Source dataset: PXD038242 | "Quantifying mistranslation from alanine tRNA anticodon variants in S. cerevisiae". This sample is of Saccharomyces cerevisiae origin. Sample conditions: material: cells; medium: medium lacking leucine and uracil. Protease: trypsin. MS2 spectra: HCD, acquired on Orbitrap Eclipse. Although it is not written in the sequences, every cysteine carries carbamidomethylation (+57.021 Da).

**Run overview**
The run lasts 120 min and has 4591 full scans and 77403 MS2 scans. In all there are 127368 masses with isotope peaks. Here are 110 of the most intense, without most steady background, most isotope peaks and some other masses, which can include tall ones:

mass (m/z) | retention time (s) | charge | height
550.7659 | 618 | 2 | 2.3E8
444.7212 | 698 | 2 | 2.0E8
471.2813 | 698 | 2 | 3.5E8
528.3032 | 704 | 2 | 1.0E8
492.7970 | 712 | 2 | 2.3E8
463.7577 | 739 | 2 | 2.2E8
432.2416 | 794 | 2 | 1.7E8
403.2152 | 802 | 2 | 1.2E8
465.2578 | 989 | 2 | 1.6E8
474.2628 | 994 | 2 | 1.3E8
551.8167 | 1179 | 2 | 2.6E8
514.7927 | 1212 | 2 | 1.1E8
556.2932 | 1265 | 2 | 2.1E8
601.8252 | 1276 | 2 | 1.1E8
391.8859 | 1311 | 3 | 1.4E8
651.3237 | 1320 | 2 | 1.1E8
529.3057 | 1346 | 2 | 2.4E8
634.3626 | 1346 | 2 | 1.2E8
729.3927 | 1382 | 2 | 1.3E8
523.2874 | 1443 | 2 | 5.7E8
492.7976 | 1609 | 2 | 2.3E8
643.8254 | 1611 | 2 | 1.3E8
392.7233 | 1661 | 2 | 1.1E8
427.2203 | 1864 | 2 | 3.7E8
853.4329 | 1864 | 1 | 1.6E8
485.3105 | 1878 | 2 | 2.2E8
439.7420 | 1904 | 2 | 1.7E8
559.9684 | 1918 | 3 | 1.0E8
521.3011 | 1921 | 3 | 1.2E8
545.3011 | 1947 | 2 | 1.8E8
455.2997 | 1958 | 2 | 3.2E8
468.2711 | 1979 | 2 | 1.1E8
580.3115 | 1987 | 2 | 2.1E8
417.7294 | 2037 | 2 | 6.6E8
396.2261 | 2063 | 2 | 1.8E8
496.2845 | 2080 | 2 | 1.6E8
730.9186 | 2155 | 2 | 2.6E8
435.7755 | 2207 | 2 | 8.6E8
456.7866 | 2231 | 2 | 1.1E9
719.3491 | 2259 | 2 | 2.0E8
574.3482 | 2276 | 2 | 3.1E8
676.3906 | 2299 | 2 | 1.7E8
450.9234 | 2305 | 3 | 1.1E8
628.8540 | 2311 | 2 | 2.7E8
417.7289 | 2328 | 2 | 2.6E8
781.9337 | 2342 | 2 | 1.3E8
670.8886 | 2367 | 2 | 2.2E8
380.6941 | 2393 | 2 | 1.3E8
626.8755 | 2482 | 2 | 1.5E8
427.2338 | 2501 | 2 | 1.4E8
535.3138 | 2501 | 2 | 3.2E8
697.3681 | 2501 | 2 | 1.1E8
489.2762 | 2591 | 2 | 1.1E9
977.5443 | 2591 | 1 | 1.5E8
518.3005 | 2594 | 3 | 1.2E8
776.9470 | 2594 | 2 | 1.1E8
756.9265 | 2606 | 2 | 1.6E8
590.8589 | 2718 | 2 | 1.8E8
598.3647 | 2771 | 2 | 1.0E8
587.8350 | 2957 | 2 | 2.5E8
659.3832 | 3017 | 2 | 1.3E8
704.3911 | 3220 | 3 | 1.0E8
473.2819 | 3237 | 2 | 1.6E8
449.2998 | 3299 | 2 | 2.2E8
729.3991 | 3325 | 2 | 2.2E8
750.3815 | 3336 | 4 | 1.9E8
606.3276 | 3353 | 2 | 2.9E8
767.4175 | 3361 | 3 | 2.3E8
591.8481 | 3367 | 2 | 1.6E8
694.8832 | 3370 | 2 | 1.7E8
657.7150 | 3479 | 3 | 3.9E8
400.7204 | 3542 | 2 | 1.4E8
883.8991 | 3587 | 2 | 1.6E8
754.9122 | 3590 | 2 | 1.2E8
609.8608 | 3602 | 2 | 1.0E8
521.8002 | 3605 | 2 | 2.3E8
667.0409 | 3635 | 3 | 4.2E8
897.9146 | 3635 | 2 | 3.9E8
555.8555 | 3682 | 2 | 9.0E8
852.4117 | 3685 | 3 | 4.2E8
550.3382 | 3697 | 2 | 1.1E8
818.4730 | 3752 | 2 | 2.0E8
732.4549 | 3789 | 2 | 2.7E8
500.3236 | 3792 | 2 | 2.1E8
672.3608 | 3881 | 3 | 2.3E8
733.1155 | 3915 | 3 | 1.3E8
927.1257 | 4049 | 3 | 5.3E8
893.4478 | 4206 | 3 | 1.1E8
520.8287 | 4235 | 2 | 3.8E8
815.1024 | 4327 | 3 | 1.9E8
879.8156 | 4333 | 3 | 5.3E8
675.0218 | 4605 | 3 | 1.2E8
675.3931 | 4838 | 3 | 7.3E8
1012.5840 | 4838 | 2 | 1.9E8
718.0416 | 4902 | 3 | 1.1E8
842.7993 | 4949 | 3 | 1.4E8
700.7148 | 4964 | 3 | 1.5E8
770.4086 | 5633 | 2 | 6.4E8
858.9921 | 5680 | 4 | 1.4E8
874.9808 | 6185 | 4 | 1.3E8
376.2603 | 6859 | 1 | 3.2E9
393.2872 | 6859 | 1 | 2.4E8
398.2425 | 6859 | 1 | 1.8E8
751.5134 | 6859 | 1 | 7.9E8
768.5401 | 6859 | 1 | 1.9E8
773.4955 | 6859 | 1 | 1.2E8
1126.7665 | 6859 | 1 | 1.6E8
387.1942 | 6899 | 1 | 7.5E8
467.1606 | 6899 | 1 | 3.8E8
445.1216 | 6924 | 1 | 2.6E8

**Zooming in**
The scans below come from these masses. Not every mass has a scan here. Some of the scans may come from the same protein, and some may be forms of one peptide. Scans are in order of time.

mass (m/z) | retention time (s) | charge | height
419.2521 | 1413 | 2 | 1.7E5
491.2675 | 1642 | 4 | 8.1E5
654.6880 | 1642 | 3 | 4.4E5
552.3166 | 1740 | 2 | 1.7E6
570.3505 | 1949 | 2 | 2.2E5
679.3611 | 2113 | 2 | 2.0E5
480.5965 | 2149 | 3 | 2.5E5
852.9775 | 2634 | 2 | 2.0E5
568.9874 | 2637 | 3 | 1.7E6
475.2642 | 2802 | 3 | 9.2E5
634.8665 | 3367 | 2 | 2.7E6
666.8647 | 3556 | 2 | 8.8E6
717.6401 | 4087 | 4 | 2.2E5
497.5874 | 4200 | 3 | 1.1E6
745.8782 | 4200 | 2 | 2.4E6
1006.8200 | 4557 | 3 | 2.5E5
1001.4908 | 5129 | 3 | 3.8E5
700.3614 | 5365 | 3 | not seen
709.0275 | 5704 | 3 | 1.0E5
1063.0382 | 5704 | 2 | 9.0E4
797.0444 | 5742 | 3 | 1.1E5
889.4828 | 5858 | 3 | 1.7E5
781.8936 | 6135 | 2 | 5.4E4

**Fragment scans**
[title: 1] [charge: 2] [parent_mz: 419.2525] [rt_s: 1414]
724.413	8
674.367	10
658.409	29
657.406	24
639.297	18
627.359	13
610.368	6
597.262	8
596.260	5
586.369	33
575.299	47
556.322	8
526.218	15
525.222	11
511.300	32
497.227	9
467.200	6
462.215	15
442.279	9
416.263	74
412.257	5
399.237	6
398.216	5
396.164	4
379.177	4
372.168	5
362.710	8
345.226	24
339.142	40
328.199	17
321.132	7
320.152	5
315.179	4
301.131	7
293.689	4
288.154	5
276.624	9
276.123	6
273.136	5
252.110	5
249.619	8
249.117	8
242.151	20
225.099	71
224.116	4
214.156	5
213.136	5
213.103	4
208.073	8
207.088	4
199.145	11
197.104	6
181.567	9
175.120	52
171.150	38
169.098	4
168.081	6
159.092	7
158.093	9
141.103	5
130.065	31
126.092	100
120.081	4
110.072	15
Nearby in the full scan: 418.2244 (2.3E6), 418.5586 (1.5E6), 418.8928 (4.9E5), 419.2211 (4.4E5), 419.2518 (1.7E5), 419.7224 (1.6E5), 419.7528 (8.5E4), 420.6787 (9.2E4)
Candidate peptides:
  IPANPVAR: good
Source protein: Threonylcarbamoyl-AMP synthase (SUA5, P32579)
Explained peaks:
| m/z | ion |
|---|---|
| 175.120 | y1 |
| 345.226 | y3 |
| 328.199 | y3-NH3 |
| 627.359 | y6 |
| 442.279 | y4 |
| 158.093 | y1-NH3 |
| 724.413 | y7 |
| 556.322 | y5 |
| 362.710 | y7(2+) |

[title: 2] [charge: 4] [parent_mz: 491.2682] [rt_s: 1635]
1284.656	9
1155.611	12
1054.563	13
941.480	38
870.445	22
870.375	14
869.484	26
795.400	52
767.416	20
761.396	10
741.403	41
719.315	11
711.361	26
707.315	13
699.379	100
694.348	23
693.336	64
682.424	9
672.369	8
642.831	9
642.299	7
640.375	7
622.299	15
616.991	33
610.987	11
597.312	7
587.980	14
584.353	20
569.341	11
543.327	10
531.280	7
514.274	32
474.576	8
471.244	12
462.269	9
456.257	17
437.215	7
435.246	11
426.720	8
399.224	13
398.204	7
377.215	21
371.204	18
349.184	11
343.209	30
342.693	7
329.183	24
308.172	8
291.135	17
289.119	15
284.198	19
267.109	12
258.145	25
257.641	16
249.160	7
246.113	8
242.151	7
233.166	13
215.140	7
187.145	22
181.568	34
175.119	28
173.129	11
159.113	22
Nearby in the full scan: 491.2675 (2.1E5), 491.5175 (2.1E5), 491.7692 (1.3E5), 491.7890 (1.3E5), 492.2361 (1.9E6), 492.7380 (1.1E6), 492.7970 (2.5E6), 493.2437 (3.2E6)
Candidate peptides:
  ISK[Acetyl]AVHETIAEGK[Acetyl]HTTR: good
Source protein: Isocitrate dehydrogenase [NAD] subunit 1, mitochondrial (IDH1, P28834)
Explained peaks:
| m/z | ion |
|---|---|
| 741.403 | y6 |
| 941.480 | y8 |
| 616.991 | y16(3+) |
| 514.274 | y4 |
| 175.119 | y1 |
| 711.361 | y12(2+) |
| 329.183 | SK[Acetyl]A internal |
| 870.445 | y7 |
| 377.215 | y3 |
| 371.204 | y6(2+) |
| 257.641 | y4(2+) |
| 587.980 | y15(3+) |
| 1054.563 | y9 |
| 471.244 | y8(2+) |
| 1155.611 | y10 |
| 173.129 | a2 |
| 1284.656 | y11 |
| 642.831 | y11(2+) |
| 426.720 | y7-H2O(2+) |
| 308.172 | AVH internal |
| 474.576 | y12(3+) |
| 531.280 | y14(3+) |
| 437.215 | AVHE internal |
| 342.693 | y5(2+) |

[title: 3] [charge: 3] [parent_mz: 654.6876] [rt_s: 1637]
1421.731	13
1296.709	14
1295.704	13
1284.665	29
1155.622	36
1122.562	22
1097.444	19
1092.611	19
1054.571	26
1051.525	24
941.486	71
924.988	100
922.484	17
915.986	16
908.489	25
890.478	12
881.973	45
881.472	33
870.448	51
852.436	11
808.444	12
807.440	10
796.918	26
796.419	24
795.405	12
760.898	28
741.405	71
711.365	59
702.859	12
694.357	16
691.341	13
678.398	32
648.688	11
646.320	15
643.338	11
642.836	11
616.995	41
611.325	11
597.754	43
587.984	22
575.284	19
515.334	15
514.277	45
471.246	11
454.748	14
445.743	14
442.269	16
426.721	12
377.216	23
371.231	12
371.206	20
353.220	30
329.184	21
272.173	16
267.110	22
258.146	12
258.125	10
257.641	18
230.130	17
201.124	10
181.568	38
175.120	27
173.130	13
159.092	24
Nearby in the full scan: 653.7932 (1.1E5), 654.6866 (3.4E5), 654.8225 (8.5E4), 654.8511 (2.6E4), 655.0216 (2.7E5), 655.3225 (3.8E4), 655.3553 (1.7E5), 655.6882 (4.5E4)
Same neutral mass as scan 2, at another charge and at about the same time. Shared peaks include that scan's y8(2+), y9, y10, y11, y11(2+), y12(2+), y15(3+) and y16(3+).
Candidate peptides:
  ISK[Acetyl]AVHETIAEGK[Acetyl]HTTR: good
Source protein: Isocitrate dehydrogenase [NAD] subunit 1, mitochondrial (IDH1, P28834)
Explained peaks:
| m/z | ion |
|---|---|
| 924.988 | y16(2+) |
| 741.405 | y6 |
| 941.486 | y8 |
| 711.365 | y12(2+) |
| 870.448 | y7 |
| 881.973 | y15(2+) iso1 |
| 514.277 | y4 |
| 616.995 | y16(3+) |
| 1155.622 | y10 |
| 881.472 | y15(2+) |
| 678.398 | b6 |
| 353.220 | b3-H2O |
| 1284.665 | y11 |
| 760.898 | y13(2+) |
| 175.120 | y1 |
| 1054.571 | y9 |
| 796.918 | y14(2+) iso1 |
| 908.489 | b8 |
| 796.419 | y14(2+) |
| 377.216 | y3 |
| 587.984 | y15(3+) |
| 267.110 | HE internal |
| 329.184 | SK[Acetyl]A internal |
| 371.206 | y6(2+) |
| 1092.611 | b10 |
| 257.641 | y4(2+) |
| 442.269 | b4 |
| 915.986 | y16-H2O(2+) |
| 454.748 | b8(2+) |
| 445.743 | b8-H2O(2+) |
| 1421.731 | y12 |
| 173.130 | a2 |
| 371.231 | b3 |
| 426.721 | y7-H2O(2+) |
| 258.146 | SK[Acetyl] internal |
| 890.478 | b8-H2O |
| 611.325 | b11(2+) |
| 643.338 | y11(2+) iso1 |
| 642.836 | y11(2+) |
| 471.246 | y8(2+) |
| 852.436 | y7-H2O |
| 648.688 | precursor-H2O(3+) |
| 201.124 | b2 |
| 807.440 | b7 |

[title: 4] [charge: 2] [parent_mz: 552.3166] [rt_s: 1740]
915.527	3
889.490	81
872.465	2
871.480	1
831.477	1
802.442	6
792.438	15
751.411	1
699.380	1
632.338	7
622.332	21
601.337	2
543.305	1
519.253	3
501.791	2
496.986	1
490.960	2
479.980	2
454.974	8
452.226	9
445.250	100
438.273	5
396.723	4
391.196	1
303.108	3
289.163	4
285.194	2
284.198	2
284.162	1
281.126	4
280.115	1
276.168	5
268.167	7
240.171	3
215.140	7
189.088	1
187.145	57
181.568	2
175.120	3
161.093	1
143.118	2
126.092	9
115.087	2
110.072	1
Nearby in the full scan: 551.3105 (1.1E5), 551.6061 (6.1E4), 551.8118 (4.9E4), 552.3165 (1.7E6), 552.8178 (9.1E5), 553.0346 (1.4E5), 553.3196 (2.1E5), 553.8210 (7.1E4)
Candidate peptides:
  TLPK[Acetyl]K[Acetyl]YGGR: good
Source protein: Isocitrate dehydrogenase [NAD] subunit 1, mitochondrial (IDH1, P28834)
Explained peaks:
| m/z | ion |
|---|---|
| 445.250 | y7(2+) |
| 889.490 | y7 |
| 187.145 | a2 |
| 622.332 | y5 |
| 792.438 | y6 |
| 452.226 | y4 |
| 126.092 | imm. K(ac)-NH3 |
| 215.140 | b2 |
| 268.167 | PK[Acetyl] internal |
| 438.273 | PK[Acetyl]K[Acetyl] internal |
| 289.163 | y3 |
| 396.723 | y6(2+) |
| 175.120 | y1 |
| 240.171 | PK[Acetyl]-CO internal |
| 872.465 | y7-NH3 |
| 143.118 | imm. K(ac) |
| 284.198 | a3 |
| 501.791 | y8(2+) |
| 601.337 | PK[Acetyl]K[Acetyl]Y internal |
| 543.305 | precursor-H2O(2+) |
| 391.196 | K[Acetyl]YG internal |

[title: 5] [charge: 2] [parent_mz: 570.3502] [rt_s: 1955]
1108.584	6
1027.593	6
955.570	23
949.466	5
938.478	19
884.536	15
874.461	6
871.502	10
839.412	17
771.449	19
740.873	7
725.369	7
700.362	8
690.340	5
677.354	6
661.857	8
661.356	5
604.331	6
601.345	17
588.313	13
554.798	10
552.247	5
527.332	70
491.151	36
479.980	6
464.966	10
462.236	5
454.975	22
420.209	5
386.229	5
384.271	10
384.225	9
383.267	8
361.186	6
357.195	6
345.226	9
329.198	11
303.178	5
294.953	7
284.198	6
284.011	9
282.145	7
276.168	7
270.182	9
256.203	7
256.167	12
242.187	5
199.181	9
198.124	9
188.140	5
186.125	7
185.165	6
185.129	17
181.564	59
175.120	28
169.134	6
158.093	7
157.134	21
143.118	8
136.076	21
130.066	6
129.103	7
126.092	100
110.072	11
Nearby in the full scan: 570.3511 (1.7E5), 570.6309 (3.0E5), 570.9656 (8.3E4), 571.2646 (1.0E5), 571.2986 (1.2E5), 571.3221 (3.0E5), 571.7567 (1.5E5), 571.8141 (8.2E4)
Candidate peptides:
  ALALK[Acetyl]K[Acetyl]QQR: good
Source protein: RQC trigger complex subunit RQT4 (RQT4, P36119)
Explained peaks:
| m/z | ion |
|---|---|
| 126.092 | imm. K(ac)-NH3 |
| 175.120 | y1 |
| 955.570 | y7 |
| 157.134 | a2 |
| 771.449 | y5 |
| 601.345 | y4 |
| 185.129 | b2 |
| 884.536 | y6 |
| 256.167 | b3 |
| 270.182 | b5(2+) |
| 143.118 | imm. K(ac) |
| 158.093 | y1-NH3 |
| 303.178 | y2 |
| 386.229 | y5(2+) |

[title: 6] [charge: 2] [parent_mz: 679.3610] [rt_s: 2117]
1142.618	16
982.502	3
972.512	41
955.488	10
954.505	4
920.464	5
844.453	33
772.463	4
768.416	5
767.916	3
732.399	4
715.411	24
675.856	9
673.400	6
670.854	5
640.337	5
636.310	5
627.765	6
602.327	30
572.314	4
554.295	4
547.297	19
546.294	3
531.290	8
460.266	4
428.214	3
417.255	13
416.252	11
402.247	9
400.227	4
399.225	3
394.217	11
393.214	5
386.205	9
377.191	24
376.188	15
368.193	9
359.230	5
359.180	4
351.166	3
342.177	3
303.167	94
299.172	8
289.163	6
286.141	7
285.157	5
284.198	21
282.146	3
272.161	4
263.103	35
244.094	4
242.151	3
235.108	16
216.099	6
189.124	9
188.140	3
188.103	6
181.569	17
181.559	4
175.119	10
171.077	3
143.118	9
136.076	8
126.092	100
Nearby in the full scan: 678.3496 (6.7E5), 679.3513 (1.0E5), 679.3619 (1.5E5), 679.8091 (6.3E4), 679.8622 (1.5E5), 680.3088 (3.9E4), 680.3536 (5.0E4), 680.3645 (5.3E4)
Candidate peptides:
  NTK[Acetyl]QEIAEINR: firm
Source protein: Keratin, type II cytoskeletal 6B (KRT6B, P04259, Homo sapiens) (or a close relative), a common contaminant
Explained peaks:
| m/z | ion |
|---|---|
| 126.092 | imm. K(ac)-NH3 |
| 972.512 | y8 |
| 844.453 | y7 |
| 602.327 | y5 |
| 715.411 | y6 |
| 1142.618 | y9 |
| 175.119 | y1 |
| 955.488 | y8-NH3 |
| 143.118 | imm. K(ac) |
| 402.247 | y3 |
| 368.193 | b3-H2O |
| 386.205 | b3 |
| 531.290 | y4 |
| 216.099 | b2 |
| 289.163 | y2 |
| 188.103 | a2 |
| 954.505 | y8-H2O |
| 428.214 | K[Acetyl]QE internal |

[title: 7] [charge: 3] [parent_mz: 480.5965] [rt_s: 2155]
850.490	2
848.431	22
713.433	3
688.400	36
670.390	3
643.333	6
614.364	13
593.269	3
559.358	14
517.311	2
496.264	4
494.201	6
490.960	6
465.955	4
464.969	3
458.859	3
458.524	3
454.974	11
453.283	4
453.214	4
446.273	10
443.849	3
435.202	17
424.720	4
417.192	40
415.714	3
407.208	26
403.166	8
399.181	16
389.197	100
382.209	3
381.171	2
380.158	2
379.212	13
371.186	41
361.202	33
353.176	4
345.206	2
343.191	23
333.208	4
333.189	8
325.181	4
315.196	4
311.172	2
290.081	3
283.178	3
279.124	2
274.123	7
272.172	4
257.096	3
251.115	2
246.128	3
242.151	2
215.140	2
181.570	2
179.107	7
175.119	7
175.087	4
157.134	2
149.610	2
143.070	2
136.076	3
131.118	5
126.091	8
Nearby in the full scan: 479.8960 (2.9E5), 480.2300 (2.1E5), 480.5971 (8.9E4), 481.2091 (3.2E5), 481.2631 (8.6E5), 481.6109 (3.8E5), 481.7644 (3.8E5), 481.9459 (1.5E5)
Candidate peptides:
  IEM[Oxidation]VTHVPSALAR: good
Source protein: GPI transamidase component GPI16 (GPI16, P38875)
Explained peaks:
| m/z | ion |
|---|---|
| 614.364 | y6 |
| 175.119 | y1 |
| 713.433 | y7 |
| 215.140 | a2 |
| 850.490 | y8 |
| 517.311 | y5 |
Probably co-isolated: LCELIGTR, charge 2, m/z 481.26; its peaks: b2 274.123, y3 333.189, b3 403.166, y4 446.273, y5 559.358, y6 688.400, y7 848.431

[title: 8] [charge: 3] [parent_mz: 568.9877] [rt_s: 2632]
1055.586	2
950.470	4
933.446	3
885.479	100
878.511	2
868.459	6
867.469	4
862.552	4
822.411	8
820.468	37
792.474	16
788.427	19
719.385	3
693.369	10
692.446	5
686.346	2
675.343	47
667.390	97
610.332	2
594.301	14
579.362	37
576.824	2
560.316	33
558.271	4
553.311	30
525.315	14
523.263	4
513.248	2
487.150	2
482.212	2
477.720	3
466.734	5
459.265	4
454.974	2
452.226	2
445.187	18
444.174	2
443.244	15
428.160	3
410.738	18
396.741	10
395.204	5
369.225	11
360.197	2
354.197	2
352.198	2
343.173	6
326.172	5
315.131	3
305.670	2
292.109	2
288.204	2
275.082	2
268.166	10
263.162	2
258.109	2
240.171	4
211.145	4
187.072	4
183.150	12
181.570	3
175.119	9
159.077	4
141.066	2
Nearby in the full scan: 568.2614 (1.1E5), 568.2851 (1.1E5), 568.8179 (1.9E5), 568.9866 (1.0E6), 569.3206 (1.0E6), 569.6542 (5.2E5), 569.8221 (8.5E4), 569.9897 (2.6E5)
Candidate peptides:
  GERPIPK[Acetyl]PLDGNTLR: firm
Source protein: GPI transamidase component GPI16 (GPI16, P38875)
Explained peaks:
| m/z | ion |
|---|---|
| 885.479 | y8 |
| 675.343 | y6 |
| 820.468 | b7 |
| 560.316 | y5 |
| 553.311 | b5 |
| 788.427 | y7 |
| 410.738 | b7(2+) |
| 792.474 | a7 |
| 443.244 | y8(2+) |
| 525.315 | a5 |
| 183.150 | PI-CO internal |
| 268.166 | PK[Acetyl] internal |
| 175.119 | y1 |
| 343.173 | b3 |
| 868.459 | y8-NH3 |
| 326.172 | PLD internal |
| 867.469 | y8-H2O |
| 211.145 | PI internal |
| 159.077 | a2 |
| 187.072 | b2 |
| 240.171 | PK[Acetyl]-CO internal |
| 459.265 | b8(2+) |
| 576.824 | y10(2+) |
| 1055.586 | y9 |
| 288.204 | y2 |

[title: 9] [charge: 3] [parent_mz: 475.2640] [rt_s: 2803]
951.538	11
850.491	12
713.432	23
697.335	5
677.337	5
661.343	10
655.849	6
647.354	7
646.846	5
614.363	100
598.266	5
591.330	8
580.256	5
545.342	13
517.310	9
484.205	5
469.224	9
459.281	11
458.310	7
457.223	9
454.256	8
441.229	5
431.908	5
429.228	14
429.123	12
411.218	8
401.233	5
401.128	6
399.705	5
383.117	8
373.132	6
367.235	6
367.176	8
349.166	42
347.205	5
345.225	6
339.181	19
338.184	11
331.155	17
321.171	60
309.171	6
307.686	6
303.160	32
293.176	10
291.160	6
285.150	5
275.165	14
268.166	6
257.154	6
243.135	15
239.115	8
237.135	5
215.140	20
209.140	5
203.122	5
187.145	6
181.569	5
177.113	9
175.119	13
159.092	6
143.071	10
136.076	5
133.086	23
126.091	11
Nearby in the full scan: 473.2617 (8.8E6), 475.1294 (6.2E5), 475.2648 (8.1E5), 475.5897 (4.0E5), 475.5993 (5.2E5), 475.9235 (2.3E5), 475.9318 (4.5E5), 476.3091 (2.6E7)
Against scan 7, the neutral mass is about 16.00 Da lighter. Shared peaks include that scan's y1, y5, y6, y7 and y8.
Candidate peptides:
  IEMVTHVPSALAR: firm
Source protein: GPI transamidase component GPI16 (GPI16, P38875)
Explained peaks:
| m/z | ion |
|---|---|
| 614.363 | y6 |
| 713.432 | y7 |
| 215.140 | a2 |
| 243.135 | b2 |
| 175.119 | y1 |
| 850.491 | y8 |
| 951.538 | y9 |
| 338.184 | VTH internal |
| 469.224 | MVTH internal |
| 517.310 | y5 |
| 591.330 | y11(2+) |
| 647.354 | y12-H2O(2+) iso1 |
| 307.686 | y6(2+) |
| 655.849 | y12(2+) |
| 646.846 | y12-H2O(2+) |

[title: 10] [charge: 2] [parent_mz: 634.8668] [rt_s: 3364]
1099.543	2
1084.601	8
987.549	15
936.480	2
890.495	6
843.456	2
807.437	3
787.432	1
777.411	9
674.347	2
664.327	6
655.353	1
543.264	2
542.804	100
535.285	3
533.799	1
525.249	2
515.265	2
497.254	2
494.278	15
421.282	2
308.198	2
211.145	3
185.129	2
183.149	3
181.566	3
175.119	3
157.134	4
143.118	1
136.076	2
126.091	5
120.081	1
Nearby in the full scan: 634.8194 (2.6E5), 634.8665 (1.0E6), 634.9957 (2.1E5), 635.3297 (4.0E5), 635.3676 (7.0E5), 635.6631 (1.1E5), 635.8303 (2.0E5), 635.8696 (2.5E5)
Candidate peptides:
  AIPPLLESTATR: firm
Source protein: GPI transamidase component GPI16 (GPI16, P38875)
Explained peaks:
| m/z | ion |
|---|---|
| 542.804 | y10(2+) |
| 987.549 | y9 |
| 494.278 | y9(2+) |
| 777.411 | y7 |
| 1084.601 | y10 |
| 890.495 | y8 |
| 664.327 | y6 |
| 157.134 | a2 |
| 175.119 | y1 |
| 535.285 | y5 |
| 211.145 | IP internal |
| 183.149 | IP-CO internal |
| 308.198 | IPP internal |
| 421.282 | IPPL internal |
| 185.129 | b2 |
| 533.799 | y10-H2O(2+) |

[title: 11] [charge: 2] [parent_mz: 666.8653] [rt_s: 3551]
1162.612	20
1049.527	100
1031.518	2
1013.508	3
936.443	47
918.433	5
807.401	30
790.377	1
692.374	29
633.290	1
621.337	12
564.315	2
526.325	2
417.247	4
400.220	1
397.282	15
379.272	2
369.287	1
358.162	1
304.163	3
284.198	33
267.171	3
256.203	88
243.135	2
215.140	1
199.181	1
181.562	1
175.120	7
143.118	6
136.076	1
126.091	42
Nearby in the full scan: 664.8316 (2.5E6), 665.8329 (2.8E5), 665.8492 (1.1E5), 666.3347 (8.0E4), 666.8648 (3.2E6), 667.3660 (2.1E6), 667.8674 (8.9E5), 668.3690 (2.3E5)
Candidate peptides:
  K[Acetyl]LLEDAGFIER: firm
Source protein: SEC14 cytosolic factor (SEC14, P24280)
Explained peaks:
| m/z | ion |
|---|---|
| 1049.527 | y9 |
| 256.203 | a2 |
| 936.443 | y8 |
| 126.091 | imm. K(ac)-NH3 |
| 284.198 | b2 |
| 807.401 | y7 |
| 692.374 | y6 |
| 1162.612 | y10 |
| 397.282 | b3 |
| 621.337 | y5 |
| 175.120 | y1 |
| 143.118 | a1 |
| 918.433 | y8-H2O |
| 417.247 | y3 |
| 304.163 | y2 |
| 267.171 | b2-NH3 |
| 564.315 | y4 |
| 1031.518 | y9-H2O |
| 243.135 | LE internal |
| 526.325 | b4 |
| 379.272 | b3-H2O |
| 369.287 | a3 |
| 215.140 | LE-CO internal |
| 790.377 | y7-NH3 |
| 400.220 | y3-NH3 |
| 358.162 | LED internal |

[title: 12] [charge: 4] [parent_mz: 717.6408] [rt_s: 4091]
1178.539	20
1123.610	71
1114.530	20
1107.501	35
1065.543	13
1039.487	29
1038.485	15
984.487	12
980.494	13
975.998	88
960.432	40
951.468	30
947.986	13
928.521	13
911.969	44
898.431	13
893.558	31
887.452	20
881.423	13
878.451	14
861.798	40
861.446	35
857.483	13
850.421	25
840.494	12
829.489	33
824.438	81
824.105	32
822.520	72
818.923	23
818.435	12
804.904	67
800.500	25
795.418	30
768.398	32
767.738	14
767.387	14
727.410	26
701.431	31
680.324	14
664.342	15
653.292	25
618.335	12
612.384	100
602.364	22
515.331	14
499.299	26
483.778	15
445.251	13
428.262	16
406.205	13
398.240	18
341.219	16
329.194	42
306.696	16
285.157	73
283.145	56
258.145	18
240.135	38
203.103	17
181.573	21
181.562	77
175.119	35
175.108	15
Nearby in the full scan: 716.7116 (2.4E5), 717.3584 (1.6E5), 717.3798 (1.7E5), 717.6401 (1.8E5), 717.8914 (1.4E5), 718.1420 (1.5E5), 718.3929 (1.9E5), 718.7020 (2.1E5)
Candidate peptides:
  NK[Acetyl]IGLK[Acetyl]GLWHTPADQTGHGSLNVALR: tentative
Source protein: Isocitrate dehydrogenase [NAD] subunit 1, mitochondrial (IDH1, P28834), if the peptide is right
Explained peaks:
| m/z | ion |
|---|---|
| 824.438 | y23(3+) iso1 |
| 285.157 | b2 |
| 861.798 | y24(3+) |
| 240.135 | GSL-H2O internal |
| 175.119 | y1 |
| 829.489 | y8 |
| 768.398 | y15(2+) |
| 824.105 | y23(3+) |
| 818.923 | y16(2+) |
| 887.452 | y17(2+) |
| 398.240 | b3 |
| 258.145 | GSL internal |
| 341.219 | K[Acetyl]IG internal |
| 483.778 | y9(2+) |
| 878.451 | y17-H2O(2+) |
| 1065.543 | y20(2+) |
| 980.494 | y18(2+) |
| 618.335 | y12-NH3(2+) |

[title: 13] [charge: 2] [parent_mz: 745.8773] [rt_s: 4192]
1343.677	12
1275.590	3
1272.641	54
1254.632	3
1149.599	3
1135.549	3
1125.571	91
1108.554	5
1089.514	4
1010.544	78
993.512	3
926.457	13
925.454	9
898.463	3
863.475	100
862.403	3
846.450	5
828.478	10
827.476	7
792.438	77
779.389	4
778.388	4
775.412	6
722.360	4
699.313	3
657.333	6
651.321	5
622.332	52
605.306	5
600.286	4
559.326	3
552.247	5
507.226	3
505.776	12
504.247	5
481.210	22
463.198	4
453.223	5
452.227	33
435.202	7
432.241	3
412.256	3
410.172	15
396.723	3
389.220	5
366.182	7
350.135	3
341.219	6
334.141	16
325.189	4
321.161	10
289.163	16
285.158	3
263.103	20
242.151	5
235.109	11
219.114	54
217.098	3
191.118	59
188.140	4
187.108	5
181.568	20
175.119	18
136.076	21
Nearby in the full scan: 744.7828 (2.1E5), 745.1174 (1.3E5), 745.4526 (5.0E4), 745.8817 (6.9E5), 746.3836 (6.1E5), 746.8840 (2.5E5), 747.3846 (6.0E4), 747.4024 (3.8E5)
Candidate peptides:
  FAFDFAK[Acetyl]K[Acetyl]YNR: good
Source protein: Isocitrate dehydrogenase [NAD] subunit 1, mitochondrial (IDH1, P28834)
Explained peaks:
| m/z | ion |
|---|---|
| 863.475 | y6 |
| 1125.571 | y8 |
| 1010.544 | y7 |
| 792.438 | y5 |
| 191.118 | a2 |
| 1272.641 | y9 |
| 219.114 | b2 |
| 622.332 | y4 |
| 452.227 | y3 |
| 481.210 | b4 |
| 136.076 | imm. Y |
| 263.103 | FD internal |
| 175.119 | y1 |
| 289.163 | y2 |
| 334.141 | AFD internal |
| 410.172 | FDF internal |
| 505.776 | y7(2+) |
| 1343.677 | y10 |
| 235.109 | FD-CO internal |
| 366.182 | b3 |
| 435.202 | y3-NH3 |
| 341.219 | K[Acetyl]K[Acetyl] internal |
| 775.412 | y5-NH3 |
| 389.220 | FAK[Acetyl] internal |
| 605.306 | y4-NH3 |
| 846.450 | y6-NH3 |
| 242.151 | AK[Acetyl] internal |
| 504.247 | DFAK[Acetyl] internal |
| 1108.554 | y8-NH3 |
| 463.198 | b4-H2O |
| 396.723 | y5(2+) |
| 993.512 | y7-NH3 |
| 412.256 | AK[Acetyl]K[Acetyl] internal |
| 699.313 | b6 |
| 1254.632 | y9-H2O |
| 432.241 | y6(2+) |
| 559.326 | FAK[Acetyl]K[Acetyl] internal |

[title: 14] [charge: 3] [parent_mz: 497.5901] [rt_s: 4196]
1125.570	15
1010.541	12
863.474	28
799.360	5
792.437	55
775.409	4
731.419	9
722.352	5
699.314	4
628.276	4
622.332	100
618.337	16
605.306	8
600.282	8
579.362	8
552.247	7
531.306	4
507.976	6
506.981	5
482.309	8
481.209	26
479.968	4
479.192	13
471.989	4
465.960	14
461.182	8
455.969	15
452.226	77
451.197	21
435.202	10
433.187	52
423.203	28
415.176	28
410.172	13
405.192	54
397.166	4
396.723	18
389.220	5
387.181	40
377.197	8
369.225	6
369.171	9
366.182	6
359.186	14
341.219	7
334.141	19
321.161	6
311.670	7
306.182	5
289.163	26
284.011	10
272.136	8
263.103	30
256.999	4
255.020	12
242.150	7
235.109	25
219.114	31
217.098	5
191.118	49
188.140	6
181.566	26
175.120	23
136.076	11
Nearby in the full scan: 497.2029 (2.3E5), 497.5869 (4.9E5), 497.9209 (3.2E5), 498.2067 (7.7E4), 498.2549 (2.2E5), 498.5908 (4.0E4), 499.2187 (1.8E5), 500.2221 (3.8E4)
The same neutral mass as scan 13, at another charge and at about the same time. Recurring here: that scan's y2, y3, y4, y5, y5(2+), y6, y7 and y8.
Candidate peptides:
  FAFDFAK[Acetyl]K[Acetyl]YNR: good
Source protein: Isocitrate dehydrogenase [NAD] subunit 1, mitochondrial (IDH1, P28834)
Explained peaks:
| m/z | ion |
|---|---|
| 622.332 | y4 |
| 452.226 | y3 |
| 792.437 | y5 |
| 191.118 | a2 |
| 219.114 | b2 |
| 263.103 | FD internal |
| 863.474 | y6 |
| 481.209 | b4 |
| 289.163 | y2 |
| 235.109 | FD-CO internal |
| 175.120 | y1 |
| 334.141 | AFD internal |
| 396.723 | y5(2+) |
| 1125.570 | y8 |
| 410.172 | FDF internal |
| 1010.541 | y7 |
| 136.076 | imm. Y |
| 435.202 | y3-NH3 |
| 272.136 | y2-NH3 |
| 605.306 | y4-NH3 |
| 600.282 | a5 |
| 311.670 | y4(2+) |
| 341.219 | K[Acetyl]K[Acetyl] internal |
| 242.150 | AK[Acetyl] internal |
| 366.182 | b3 |
| 389.220 | FAK[Acetyl] internal |
| 699.314 | b6 |
| 628.276 | b5 |
| 775.409 | y5-NH3 |

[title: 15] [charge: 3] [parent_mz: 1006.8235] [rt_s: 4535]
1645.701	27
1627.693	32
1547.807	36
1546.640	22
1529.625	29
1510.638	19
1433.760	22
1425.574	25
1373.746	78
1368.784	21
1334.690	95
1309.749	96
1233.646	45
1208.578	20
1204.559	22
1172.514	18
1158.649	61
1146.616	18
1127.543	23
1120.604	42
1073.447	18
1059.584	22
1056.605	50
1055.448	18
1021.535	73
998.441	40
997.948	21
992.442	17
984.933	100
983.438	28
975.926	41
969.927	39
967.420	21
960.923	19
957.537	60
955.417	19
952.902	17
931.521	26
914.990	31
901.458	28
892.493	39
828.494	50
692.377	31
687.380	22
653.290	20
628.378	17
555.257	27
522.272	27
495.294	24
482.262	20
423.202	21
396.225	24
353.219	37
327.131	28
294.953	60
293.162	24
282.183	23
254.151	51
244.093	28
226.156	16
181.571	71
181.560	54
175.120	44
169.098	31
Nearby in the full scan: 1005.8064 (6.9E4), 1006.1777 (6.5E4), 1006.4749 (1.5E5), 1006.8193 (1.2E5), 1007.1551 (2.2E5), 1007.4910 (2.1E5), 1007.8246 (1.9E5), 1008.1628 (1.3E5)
Candidate peptides:
  ENTEGEFSGLEHESVPGVVESLK[Acetyl]VM[Oxidation]TR: good
Source protein: Isocitrate dehydrogenase [NAD] subunit 1, mitochondrial (IDH1, P28834)
Explained peaks:
| m/z | ion |
|---|---|
| 1309.749 | y12-CH4SO |
| 1373.746 | y12 |
| 1021.535 | y8 |
| 957.537 | y8-CH4SO |
| 254.151 | VPG internal |
| 828.494 | y7-CH4SO |
| 1056.605 | y9-CH4SO |
| 175.120 | y1 |
| 1120.604 | y9 |
| 892.493 | y7 |
| 353.219 | VPGV internal |
| 1627.693 | b15-H2O |
| 692.377 | y5 |
| 327.131 | b3-H2O |
| 244.093 | b2 |
| 522.272 | y4 |
| 1645.701 | b15 |
| 687.380 | y12(2+) |
| 1546.640 | b14 |
| 423.202 | y3 |
| 482.262 | PGVVE internal |
| 628.378 | y5-CH4SO |

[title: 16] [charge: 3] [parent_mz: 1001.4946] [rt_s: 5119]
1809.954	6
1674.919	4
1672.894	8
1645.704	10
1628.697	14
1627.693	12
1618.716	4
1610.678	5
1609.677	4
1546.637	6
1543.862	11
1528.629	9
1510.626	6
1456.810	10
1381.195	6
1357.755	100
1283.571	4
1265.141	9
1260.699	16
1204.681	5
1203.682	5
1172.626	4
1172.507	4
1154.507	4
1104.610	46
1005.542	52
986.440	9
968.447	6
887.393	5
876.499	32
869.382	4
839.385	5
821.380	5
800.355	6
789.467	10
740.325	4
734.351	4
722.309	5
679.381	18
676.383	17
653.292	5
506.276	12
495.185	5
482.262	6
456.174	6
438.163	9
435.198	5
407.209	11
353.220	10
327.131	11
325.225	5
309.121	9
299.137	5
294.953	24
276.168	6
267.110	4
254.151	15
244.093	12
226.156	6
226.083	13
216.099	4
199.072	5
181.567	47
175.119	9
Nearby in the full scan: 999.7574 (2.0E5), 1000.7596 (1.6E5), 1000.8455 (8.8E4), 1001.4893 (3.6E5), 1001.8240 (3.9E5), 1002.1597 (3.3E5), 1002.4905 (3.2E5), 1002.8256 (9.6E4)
Against scan 15, the neutral mass is about 15.99 Da lighter. Recurring here: scan 15's b2, b14, b15 and y1. Moved by the same mass: scan 15's y3 to 407.209, y4 to 506.276, y5 to 676.383, y7 to 876.499, y8 to 1005.542.
Candidate peptides:
  ENTEGEFSGLEHESVPGVVESLK[Acetyl]VMTR: good
Source protein: Isocitrate dehydrogenase [NAD] subunit 1, mitochondrial (IDH1, P28834)
Explained peaks:
| m/z | ion |
|---|---|
| 1357.755 | y12 |
| 1005.542 | y8 |
| 1104.610 | y9 |
| 876.499 | y7 |
| 679.381 | y12(2+) |
| 676.383 | y5 |
| 1260.699 | y11 |
| 254.151 | VPG internal |
| 1628.697 | b15-H2O iso1 |
| 226.083 | b2-H2O |
| 506.276 | y4 |
| 244.093 | b2 |
| 1627.693 | b15-H2O |
| 327.131 | b3-H2O |
| 407.209 | y3 |
| 1543.862 | y14 |
| 1645.704 | b15 |
| 789.467 | y6 |
| 353.220 | VPGV internal |
| 1528.629 | b14-H2O |
| 1265.141 | y23(2+) |
| 175.119 | y1 |
| 1672.894 | y15 |
| 1809.954 | y16 |
| 456.174 | b4-H2O |
| 276.168 | y2 |
| 482.262 | PGVVE internal |
| 1546.637 | b14 |
| 1204.681 | y10 iso1 |
| 1203.682 | y10 |
| 267.110 | EH internal |
| 216.099 | a2 |

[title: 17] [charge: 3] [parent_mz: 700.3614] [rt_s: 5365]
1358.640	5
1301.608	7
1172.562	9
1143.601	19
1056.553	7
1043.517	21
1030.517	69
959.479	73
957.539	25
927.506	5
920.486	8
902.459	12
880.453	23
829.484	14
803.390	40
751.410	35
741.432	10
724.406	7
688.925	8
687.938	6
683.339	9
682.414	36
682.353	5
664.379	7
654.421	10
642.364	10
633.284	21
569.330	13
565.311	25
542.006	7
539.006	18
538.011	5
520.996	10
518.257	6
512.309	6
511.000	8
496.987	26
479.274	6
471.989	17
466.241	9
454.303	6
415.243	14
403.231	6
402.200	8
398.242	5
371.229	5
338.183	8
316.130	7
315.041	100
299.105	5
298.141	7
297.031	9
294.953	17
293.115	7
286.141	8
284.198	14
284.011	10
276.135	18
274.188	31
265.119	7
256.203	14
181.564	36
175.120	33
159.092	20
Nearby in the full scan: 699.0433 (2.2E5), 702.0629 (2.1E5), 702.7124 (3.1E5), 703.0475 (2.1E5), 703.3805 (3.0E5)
Candidate peptides:
  MLK[Acetyl]NLVWEYESVVQYR: good
Source protein: SEC14 cytosolic factor (SEC14, P24280)
Explained peaks:
| m/z | ion |
|---|---|
| 751.410 | y6 |
| 175.120 | y1 |
| 565.311 | y4 |
| 880.453 | y7 |
| 1043.517 | y8 |
| 159.092 | imm. W |
| 642.364 | b5 |
| 741.432 | b6 |
| 1172.562 | y9 |
| 466.241 | y3 |
| 338.183 | y2 |
| 724.406 | b6-NH3 |
| 1056.553 | b8 |
| 664.379 | y5 |
| 1358.640 | y10 |
| 927.506 | b7 |
| 398.242 | LK[Acetyl]N internal |

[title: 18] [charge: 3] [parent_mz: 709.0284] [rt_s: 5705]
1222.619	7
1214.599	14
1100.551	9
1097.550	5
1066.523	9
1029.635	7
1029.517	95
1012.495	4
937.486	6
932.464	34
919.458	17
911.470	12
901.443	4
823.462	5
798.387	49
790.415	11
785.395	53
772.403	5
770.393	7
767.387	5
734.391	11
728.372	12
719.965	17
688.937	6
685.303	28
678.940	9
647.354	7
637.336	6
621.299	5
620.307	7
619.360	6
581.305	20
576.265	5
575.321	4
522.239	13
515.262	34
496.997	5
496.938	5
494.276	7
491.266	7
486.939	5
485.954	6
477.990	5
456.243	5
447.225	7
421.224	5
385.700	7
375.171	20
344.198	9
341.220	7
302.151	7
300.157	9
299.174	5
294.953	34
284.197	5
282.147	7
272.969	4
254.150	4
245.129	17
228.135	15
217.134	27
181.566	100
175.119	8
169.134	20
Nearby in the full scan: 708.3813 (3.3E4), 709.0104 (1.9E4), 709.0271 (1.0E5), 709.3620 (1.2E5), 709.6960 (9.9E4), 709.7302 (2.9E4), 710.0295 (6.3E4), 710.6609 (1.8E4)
Candidate peptides:
  M[Oxidation]GK[Acetyl]FYIINAPFGFSTAFR: good
  [Acetyl]-M[Oxidation]GKFYIINAPFGFSTAFR: speculative
These differ only in where the modification sits.
Source protein: SEC14 cytosolic factor (SEC14, P24280)
Explained peaks, assuming the first:
| m/z | ion |
|---|---|
| 1029.517 | y9 |
| 785.395 | y7 |
| 798.387 | b6 |
| 932.464 | y8 |
| 515.262 | y9(2+) |
| 685.303 | b5 |
| 217.134 | PF-CO internal |
| 375.171 | b3 |
| 581.305 | y5 |
| 245.129 | PF internal |
| 228.135 | GK[Acetyl] internal |
| 1214.599 | y11 |
| 522.239 | b4 |
| 728.372 | y6 |
| 911.470 | b7 |
| 734.391 | b6-CH4SO |
| 1100.551 | y10 |
| 175.119 | y1 |
| 770.393 | a6 |
| 302.151 | PFG internal |
| 494.276 | y4 |
| 341.220 | IIN internal |
| 456.243 | b7(2+) |
| 299.174 | INA internal |
| 767.387 | y7-H2O |
| 1012.495 | y9-NH3 |

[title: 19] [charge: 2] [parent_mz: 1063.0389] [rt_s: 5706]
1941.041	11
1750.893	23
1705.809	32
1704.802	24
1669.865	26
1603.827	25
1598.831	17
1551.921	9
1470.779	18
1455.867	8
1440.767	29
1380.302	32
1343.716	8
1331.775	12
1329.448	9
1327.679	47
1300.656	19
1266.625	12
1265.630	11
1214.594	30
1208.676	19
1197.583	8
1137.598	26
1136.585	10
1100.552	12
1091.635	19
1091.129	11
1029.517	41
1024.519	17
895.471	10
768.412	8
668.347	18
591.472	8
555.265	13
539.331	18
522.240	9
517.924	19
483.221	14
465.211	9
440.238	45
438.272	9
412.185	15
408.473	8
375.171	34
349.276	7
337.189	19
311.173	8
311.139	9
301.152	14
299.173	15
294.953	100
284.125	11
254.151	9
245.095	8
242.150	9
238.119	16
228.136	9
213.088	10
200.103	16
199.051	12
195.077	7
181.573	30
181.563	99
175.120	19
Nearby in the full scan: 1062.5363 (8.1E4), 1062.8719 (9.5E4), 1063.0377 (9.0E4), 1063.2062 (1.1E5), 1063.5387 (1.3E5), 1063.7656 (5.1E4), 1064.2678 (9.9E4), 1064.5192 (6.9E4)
Same neutral mass as scan 18, in a different charge state and at about the same time. Recurring here: scan 18's b3, b4, y1, y9, y10 and y11.
Candidate peptides:
  M[Oxidation]GK[Acetyl]FYIINAPFGFSTAFR: fair
  [Acetyl]-M[Oxidation]GKFYIINAPFGFSTAFR: speculative
These differ only in where the modification sits.
Source protein: SEC14 cytosolic factor (SEC14, P24280)
Explained peaks, assuming the first:
| m/z | ion |
|---|---|
| 1327.679 | y12 |
| 1029.517 | y9 |
| 375.171 | b3 |
| 1214.594 | y11 |
| 1440.767 | y13 |
| 1603.827 | y14 |
| 1750.893 | y15 |
| 175.120 | y1 |
| 299.173 | INA internal |
| 1100.552 | y10 |
| 522.240 | b4 |
| 311.173 | b3-CH4SO |
| 1197.583 | y11-NH3 |

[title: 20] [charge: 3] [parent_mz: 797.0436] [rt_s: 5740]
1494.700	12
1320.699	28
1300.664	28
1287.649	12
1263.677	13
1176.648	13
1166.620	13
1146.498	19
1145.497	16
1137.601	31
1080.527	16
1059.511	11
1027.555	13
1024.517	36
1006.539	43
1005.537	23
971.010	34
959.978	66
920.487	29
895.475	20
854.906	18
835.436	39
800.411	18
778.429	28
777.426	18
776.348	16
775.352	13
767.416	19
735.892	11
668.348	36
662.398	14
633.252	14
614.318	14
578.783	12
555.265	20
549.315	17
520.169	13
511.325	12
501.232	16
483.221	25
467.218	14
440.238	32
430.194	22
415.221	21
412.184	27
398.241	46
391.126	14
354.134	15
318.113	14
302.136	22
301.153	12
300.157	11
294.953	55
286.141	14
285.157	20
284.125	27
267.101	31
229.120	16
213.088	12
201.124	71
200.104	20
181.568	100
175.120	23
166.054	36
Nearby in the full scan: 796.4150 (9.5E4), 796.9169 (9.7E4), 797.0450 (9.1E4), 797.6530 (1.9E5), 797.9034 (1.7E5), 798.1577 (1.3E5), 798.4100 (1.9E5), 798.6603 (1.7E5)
Candidate peptides:
  DIGGSSSTTDFTNEIINK[Acetyl]LSTM[Oxidation]: good
Source protein: Isocitrate dehydrogenase [NAD] subunit 1, mitochondrial (IDH1, P28834)
Explained peaks:
| m/z | ion |
|---|---|
| 201.124 | a2 |
| 166.054 | y1 |
| 267.101 | y2 |
| 412.184 | b5-H2O |
| 430.194 | b5 |
| 229.120 | b2 |
| 354.134 | y3 |
| 286.141 | b3 |
| 467.218 | y4 |

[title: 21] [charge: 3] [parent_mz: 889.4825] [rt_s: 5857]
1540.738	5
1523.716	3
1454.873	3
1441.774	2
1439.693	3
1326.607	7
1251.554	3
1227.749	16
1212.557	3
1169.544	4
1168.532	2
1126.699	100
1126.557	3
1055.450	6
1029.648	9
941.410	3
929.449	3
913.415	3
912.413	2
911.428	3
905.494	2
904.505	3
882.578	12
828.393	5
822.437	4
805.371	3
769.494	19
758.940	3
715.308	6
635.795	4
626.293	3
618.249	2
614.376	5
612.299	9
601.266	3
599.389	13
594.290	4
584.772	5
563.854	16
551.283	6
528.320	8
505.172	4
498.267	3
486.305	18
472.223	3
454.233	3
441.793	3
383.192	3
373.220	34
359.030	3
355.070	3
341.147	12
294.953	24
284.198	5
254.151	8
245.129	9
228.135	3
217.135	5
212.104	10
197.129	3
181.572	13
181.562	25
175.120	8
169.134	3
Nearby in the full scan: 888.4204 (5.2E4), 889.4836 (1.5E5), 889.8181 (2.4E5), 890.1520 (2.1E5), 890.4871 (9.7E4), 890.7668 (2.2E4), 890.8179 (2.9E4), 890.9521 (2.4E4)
Candidate peptides:
  ASLPNEPICTENLTPFIK[Acetyl]LLPTR: firm
Source protein: GPI transamidase component GPI16 (GPI16, P38875)
Explained peaks:
| m/z | ion |
|---|---|
| 1126.699 | y9 |
| 373.220 | y3 |
| 769.494 | y6 |
| 486.305 | y4 |
| 563.854 | y9(2+) |
| 1227.749 | y10 |
| 599.389 | y5 |
| 341.147 | PNE internal |
| 882.578 | y7 |
| 212.104 | PN internal |
| 1029.648 | y8 |
| 612.299 | b6 |
| 245.129 | PF internal |
| 254.151 | b3-H2O |
| 528.320 | PFIK[Acetyl] internal |
| 175.120 | y1 |
| 1326.607 | b12 |
| 551.283 | PNEPI internal |
| 715.308 | PICTEN internal |
| 217.135 | PF-CO internal |
| 284.198 | IK[Acetyl] internal |
| 614.376 | y10(2+) |
| 1540.738 | b14 |
| 594.290 | b6-H2O |
| 822.437 | b8 |
| 505.172 | CTEN internal |
| 441.793 | y7(2+) |
| 1523.716 | b14-NH3 |
| 228.135 | NL internal |
| 601.266 | PICTE internal |
| 472.223 | PICT internal |
| 1439.693 | b13 |
| 1212.557 | b11 |
| 454.233 | LPNE internal |
| 1454.873 | y12 |

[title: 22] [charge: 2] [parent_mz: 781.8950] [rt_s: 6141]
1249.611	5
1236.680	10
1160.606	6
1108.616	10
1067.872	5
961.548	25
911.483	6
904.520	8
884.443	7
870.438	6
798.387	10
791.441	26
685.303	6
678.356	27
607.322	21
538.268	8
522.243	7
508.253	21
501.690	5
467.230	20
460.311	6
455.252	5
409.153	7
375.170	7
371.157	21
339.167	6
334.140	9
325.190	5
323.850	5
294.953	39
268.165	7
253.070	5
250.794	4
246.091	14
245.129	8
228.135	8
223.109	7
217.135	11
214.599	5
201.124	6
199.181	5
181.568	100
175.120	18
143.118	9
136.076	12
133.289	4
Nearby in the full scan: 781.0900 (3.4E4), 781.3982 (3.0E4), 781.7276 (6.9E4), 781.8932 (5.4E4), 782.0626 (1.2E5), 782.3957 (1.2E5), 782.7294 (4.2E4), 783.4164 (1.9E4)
Relative to scan 18, the neutral mass is about 562.29 Da lighter. The peaks in common include scan 18's b3, b4, b5 and b6. Shifted by that mass: scan 18's y7 to 223.109 (y2 here), y9 to 467.230 (y4 here), y10 to 538.268 (y5 here).
Candidate peptides:
  M[Oxidation]GK[Acetyl]FYIINAPFGF: good
Source protein: SEC14 cytosolic factor (SEC14, P24280)
Explained peaks:
| m/z | ion |
|---|---|
| 467.230 | y4 |
| 136.076 | imm. Y |
| 798.387 | b6 |
| 143.118 | imm. K(ac) |
| 538.268 | y5 |
| 375.170 | b3 |
| 223.109 | y2 |
| 522.243 | b4 |
| 685.303 | b5 |

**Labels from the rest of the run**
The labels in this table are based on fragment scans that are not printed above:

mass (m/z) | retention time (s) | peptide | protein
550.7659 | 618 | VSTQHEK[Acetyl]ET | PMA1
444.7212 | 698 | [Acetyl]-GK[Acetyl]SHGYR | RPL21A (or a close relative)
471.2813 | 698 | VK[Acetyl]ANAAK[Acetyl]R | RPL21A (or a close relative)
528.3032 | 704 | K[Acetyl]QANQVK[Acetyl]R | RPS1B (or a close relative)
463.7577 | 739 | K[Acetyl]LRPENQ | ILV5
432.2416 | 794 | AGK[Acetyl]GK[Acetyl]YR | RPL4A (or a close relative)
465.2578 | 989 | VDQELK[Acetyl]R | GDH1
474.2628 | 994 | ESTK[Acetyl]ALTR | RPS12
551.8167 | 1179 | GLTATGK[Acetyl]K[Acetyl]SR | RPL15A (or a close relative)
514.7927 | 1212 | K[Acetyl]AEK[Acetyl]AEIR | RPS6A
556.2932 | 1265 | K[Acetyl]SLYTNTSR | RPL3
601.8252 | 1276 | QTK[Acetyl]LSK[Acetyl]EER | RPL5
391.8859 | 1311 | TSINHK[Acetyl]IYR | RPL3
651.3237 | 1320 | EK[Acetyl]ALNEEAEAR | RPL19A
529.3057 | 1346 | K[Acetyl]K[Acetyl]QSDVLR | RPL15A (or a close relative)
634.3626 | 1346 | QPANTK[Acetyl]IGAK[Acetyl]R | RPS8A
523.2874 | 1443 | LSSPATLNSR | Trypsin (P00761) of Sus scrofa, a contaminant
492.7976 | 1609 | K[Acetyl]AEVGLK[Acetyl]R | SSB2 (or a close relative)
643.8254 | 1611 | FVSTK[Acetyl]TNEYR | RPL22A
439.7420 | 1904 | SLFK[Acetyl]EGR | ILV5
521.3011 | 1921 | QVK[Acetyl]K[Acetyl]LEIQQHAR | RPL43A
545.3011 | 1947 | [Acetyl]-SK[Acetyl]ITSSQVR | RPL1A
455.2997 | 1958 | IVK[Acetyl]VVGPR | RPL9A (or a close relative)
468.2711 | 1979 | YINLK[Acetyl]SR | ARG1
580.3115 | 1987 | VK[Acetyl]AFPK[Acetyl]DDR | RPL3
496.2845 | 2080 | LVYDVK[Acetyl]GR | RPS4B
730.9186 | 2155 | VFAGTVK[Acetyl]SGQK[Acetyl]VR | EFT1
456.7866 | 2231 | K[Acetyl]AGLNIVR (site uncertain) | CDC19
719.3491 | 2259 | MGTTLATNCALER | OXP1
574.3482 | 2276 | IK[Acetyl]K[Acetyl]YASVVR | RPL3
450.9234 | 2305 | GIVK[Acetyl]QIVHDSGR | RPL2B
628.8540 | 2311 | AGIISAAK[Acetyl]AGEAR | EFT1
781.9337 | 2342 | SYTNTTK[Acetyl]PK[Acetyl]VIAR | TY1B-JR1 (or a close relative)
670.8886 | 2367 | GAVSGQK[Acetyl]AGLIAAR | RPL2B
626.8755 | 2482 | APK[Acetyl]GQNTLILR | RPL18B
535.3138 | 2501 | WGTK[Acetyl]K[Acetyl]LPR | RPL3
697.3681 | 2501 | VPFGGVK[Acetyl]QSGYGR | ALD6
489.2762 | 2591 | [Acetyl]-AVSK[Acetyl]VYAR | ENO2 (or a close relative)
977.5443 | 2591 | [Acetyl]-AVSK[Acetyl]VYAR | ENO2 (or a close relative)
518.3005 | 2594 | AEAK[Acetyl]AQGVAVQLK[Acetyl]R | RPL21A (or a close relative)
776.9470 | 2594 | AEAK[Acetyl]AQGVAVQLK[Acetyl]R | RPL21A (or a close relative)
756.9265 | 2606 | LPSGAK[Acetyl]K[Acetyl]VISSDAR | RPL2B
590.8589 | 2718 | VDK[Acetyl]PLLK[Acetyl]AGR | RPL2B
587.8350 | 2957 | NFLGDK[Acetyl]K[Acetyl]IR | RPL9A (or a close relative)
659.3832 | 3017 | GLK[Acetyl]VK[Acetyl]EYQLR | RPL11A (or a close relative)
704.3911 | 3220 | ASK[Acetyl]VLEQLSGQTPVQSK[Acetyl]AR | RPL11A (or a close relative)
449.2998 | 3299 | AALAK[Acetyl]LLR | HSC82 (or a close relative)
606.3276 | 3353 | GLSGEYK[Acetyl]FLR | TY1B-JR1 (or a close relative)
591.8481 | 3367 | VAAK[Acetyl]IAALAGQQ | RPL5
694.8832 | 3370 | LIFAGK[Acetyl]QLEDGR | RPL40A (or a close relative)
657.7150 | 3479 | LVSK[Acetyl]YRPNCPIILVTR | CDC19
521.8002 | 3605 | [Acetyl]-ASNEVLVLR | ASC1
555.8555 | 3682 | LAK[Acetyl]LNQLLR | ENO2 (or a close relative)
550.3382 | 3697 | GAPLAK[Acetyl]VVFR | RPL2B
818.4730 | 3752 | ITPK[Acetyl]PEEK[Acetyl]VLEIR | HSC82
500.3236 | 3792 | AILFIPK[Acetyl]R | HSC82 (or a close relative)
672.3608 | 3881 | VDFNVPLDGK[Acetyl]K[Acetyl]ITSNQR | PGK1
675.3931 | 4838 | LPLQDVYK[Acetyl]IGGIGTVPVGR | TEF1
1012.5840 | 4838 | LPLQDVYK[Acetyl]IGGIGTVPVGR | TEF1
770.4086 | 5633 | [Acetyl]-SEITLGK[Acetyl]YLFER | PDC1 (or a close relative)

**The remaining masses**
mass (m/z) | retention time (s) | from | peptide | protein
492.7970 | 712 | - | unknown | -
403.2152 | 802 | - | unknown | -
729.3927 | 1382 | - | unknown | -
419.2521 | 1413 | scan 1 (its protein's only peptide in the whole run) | IPANPVAR | SUA5 (rests on one peptide)
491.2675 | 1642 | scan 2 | ISK[Acetyl]AVHETIAEGK[Acetyl]HTTR | IDH1
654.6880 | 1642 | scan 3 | ISK[Acetyl]AVHETIAEGK[Acetyl]HTTR | IDH1
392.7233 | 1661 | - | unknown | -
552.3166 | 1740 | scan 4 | TLPK[Acetyl]K[Acetyl]YGGR | IDH1
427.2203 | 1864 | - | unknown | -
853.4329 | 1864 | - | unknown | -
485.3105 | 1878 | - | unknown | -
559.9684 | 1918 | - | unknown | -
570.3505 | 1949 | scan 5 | ALALK[Acetyl]K[Acetyl]QQR | RQT4
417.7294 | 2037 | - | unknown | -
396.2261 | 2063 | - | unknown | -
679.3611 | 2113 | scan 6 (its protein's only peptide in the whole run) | NTK[Acetyl]QEIAEINR | KRT6B of Homo sapiens (or a close relative), a contaminant (rests on one peptide)
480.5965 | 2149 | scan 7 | IEM[Oxidation]VTHVPSALAR | GPI16
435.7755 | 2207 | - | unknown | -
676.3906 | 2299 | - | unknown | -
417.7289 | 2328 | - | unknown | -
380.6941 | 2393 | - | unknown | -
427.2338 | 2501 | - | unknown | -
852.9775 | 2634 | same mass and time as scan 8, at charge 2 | GERPIPK[Acetyl]PLDGNTLR | GPI16
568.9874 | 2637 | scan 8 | GERPIPK[Acetyl]PLDGNTLR | GPI16
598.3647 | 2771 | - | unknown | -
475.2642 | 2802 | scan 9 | IEMVTHVPSALAR | GPI16
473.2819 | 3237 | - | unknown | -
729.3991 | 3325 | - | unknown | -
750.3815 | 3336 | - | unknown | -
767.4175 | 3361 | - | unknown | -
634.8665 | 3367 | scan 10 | AIPPLLESTATR | GPI16
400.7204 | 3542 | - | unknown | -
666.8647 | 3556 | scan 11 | K[Acetyl]LLEDAGFIER | SEC14
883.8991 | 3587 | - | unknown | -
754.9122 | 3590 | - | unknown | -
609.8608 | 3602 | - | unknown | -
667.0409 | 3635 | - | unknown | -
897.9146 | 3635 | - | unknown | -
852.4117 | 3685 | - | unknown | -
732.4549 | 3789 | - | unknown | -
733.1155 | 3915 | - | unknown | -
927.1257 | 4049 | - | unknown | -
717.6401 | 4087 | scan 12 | NK[Acetyl]IGLK[Acetyl]GLWHTPADQTGHGSLNVALR (only a guess) | IDH1, if the peptide is right
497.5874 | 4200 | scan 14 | FAFDFAK[Acetyl]K[Acetyl]YNR | IDH1
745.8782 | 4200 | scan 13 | FAFDFAK[Acetyl]K[Acetyl]YNR | IDH1
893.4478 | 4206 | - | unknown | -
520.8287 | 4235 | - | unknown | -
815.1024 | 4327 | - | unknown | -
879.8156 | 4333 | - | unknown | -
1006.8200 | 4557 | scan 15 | ENTEGEFSGLEHESVPGVVESLK[Acetyl]VM[Oxidation]TR | IDH1
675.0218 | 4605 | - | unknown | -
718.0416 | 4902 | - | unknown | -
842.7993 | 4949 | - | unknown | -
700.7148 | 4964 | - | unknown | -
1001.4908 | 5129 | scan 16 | ENTEGEFSGLEHESVPGVVESLK[Acetyl]VMTR | IDH1
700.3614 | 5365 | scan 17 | MLK[Acetyl]NLVWEYESVVQYR | SEC14
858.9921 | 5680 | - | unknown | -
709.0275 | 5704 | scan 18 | M[Oxidation]GK[Acetyl]FYIINAPFGFSTAFR (site uncertain) | SEC14
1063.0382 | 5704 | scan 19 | M[Oxidation]GK[Acetyl]FYIINAPFGFSTAFR (site uncertain) | SEC14
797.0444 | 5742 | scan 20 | DIGGSSSTTDFTNEIINK[Acetyl]LSTM[Oxidation] | IDH1
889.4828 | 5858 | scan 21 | ASLPNEPICTENLTPFIK[Acetyl]LLPTR | GPI16
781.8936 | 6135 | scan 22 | M[Oxidation]GK[Acetyl]FYIINAPFGF | SEC14
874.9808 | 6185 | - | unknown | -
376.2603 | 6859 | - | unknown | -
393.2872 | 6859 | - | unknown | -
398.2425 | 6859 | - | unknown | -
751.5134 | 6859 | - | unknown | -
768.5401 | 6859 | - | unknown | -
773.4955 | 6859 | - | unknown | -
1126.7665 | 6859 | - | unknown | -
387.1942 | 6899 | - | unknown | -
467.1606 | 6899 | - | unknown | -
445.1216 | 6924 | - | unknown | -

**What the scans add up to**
- Scans 2, 3, 4, 13, 14, 15, 16 and 20: 5 peptides of Isocitrate dehydrogenase [NAD] subunit 1, mitochondrial (IDH1, P28834). These scans cover residues 20-28, 141-167, 176-186 and 322-360 of its 360 residues. Scan 12 may belong here too.
- Scans 7, 8, 9, 10 and 21: 4 peptides of GPI transamidase component GPI16 (GPI16, P38875). These scans cover residues 84-95, 194-216 and 262-289 of its 610 residues.
- Scans 11, 17, 18, 19 and 22: 4 peptides of SEC14 cytosolic factor (SEC14, P24280). These scans cover residues 42-52, 143-158 and 209-226 of its 304 residues.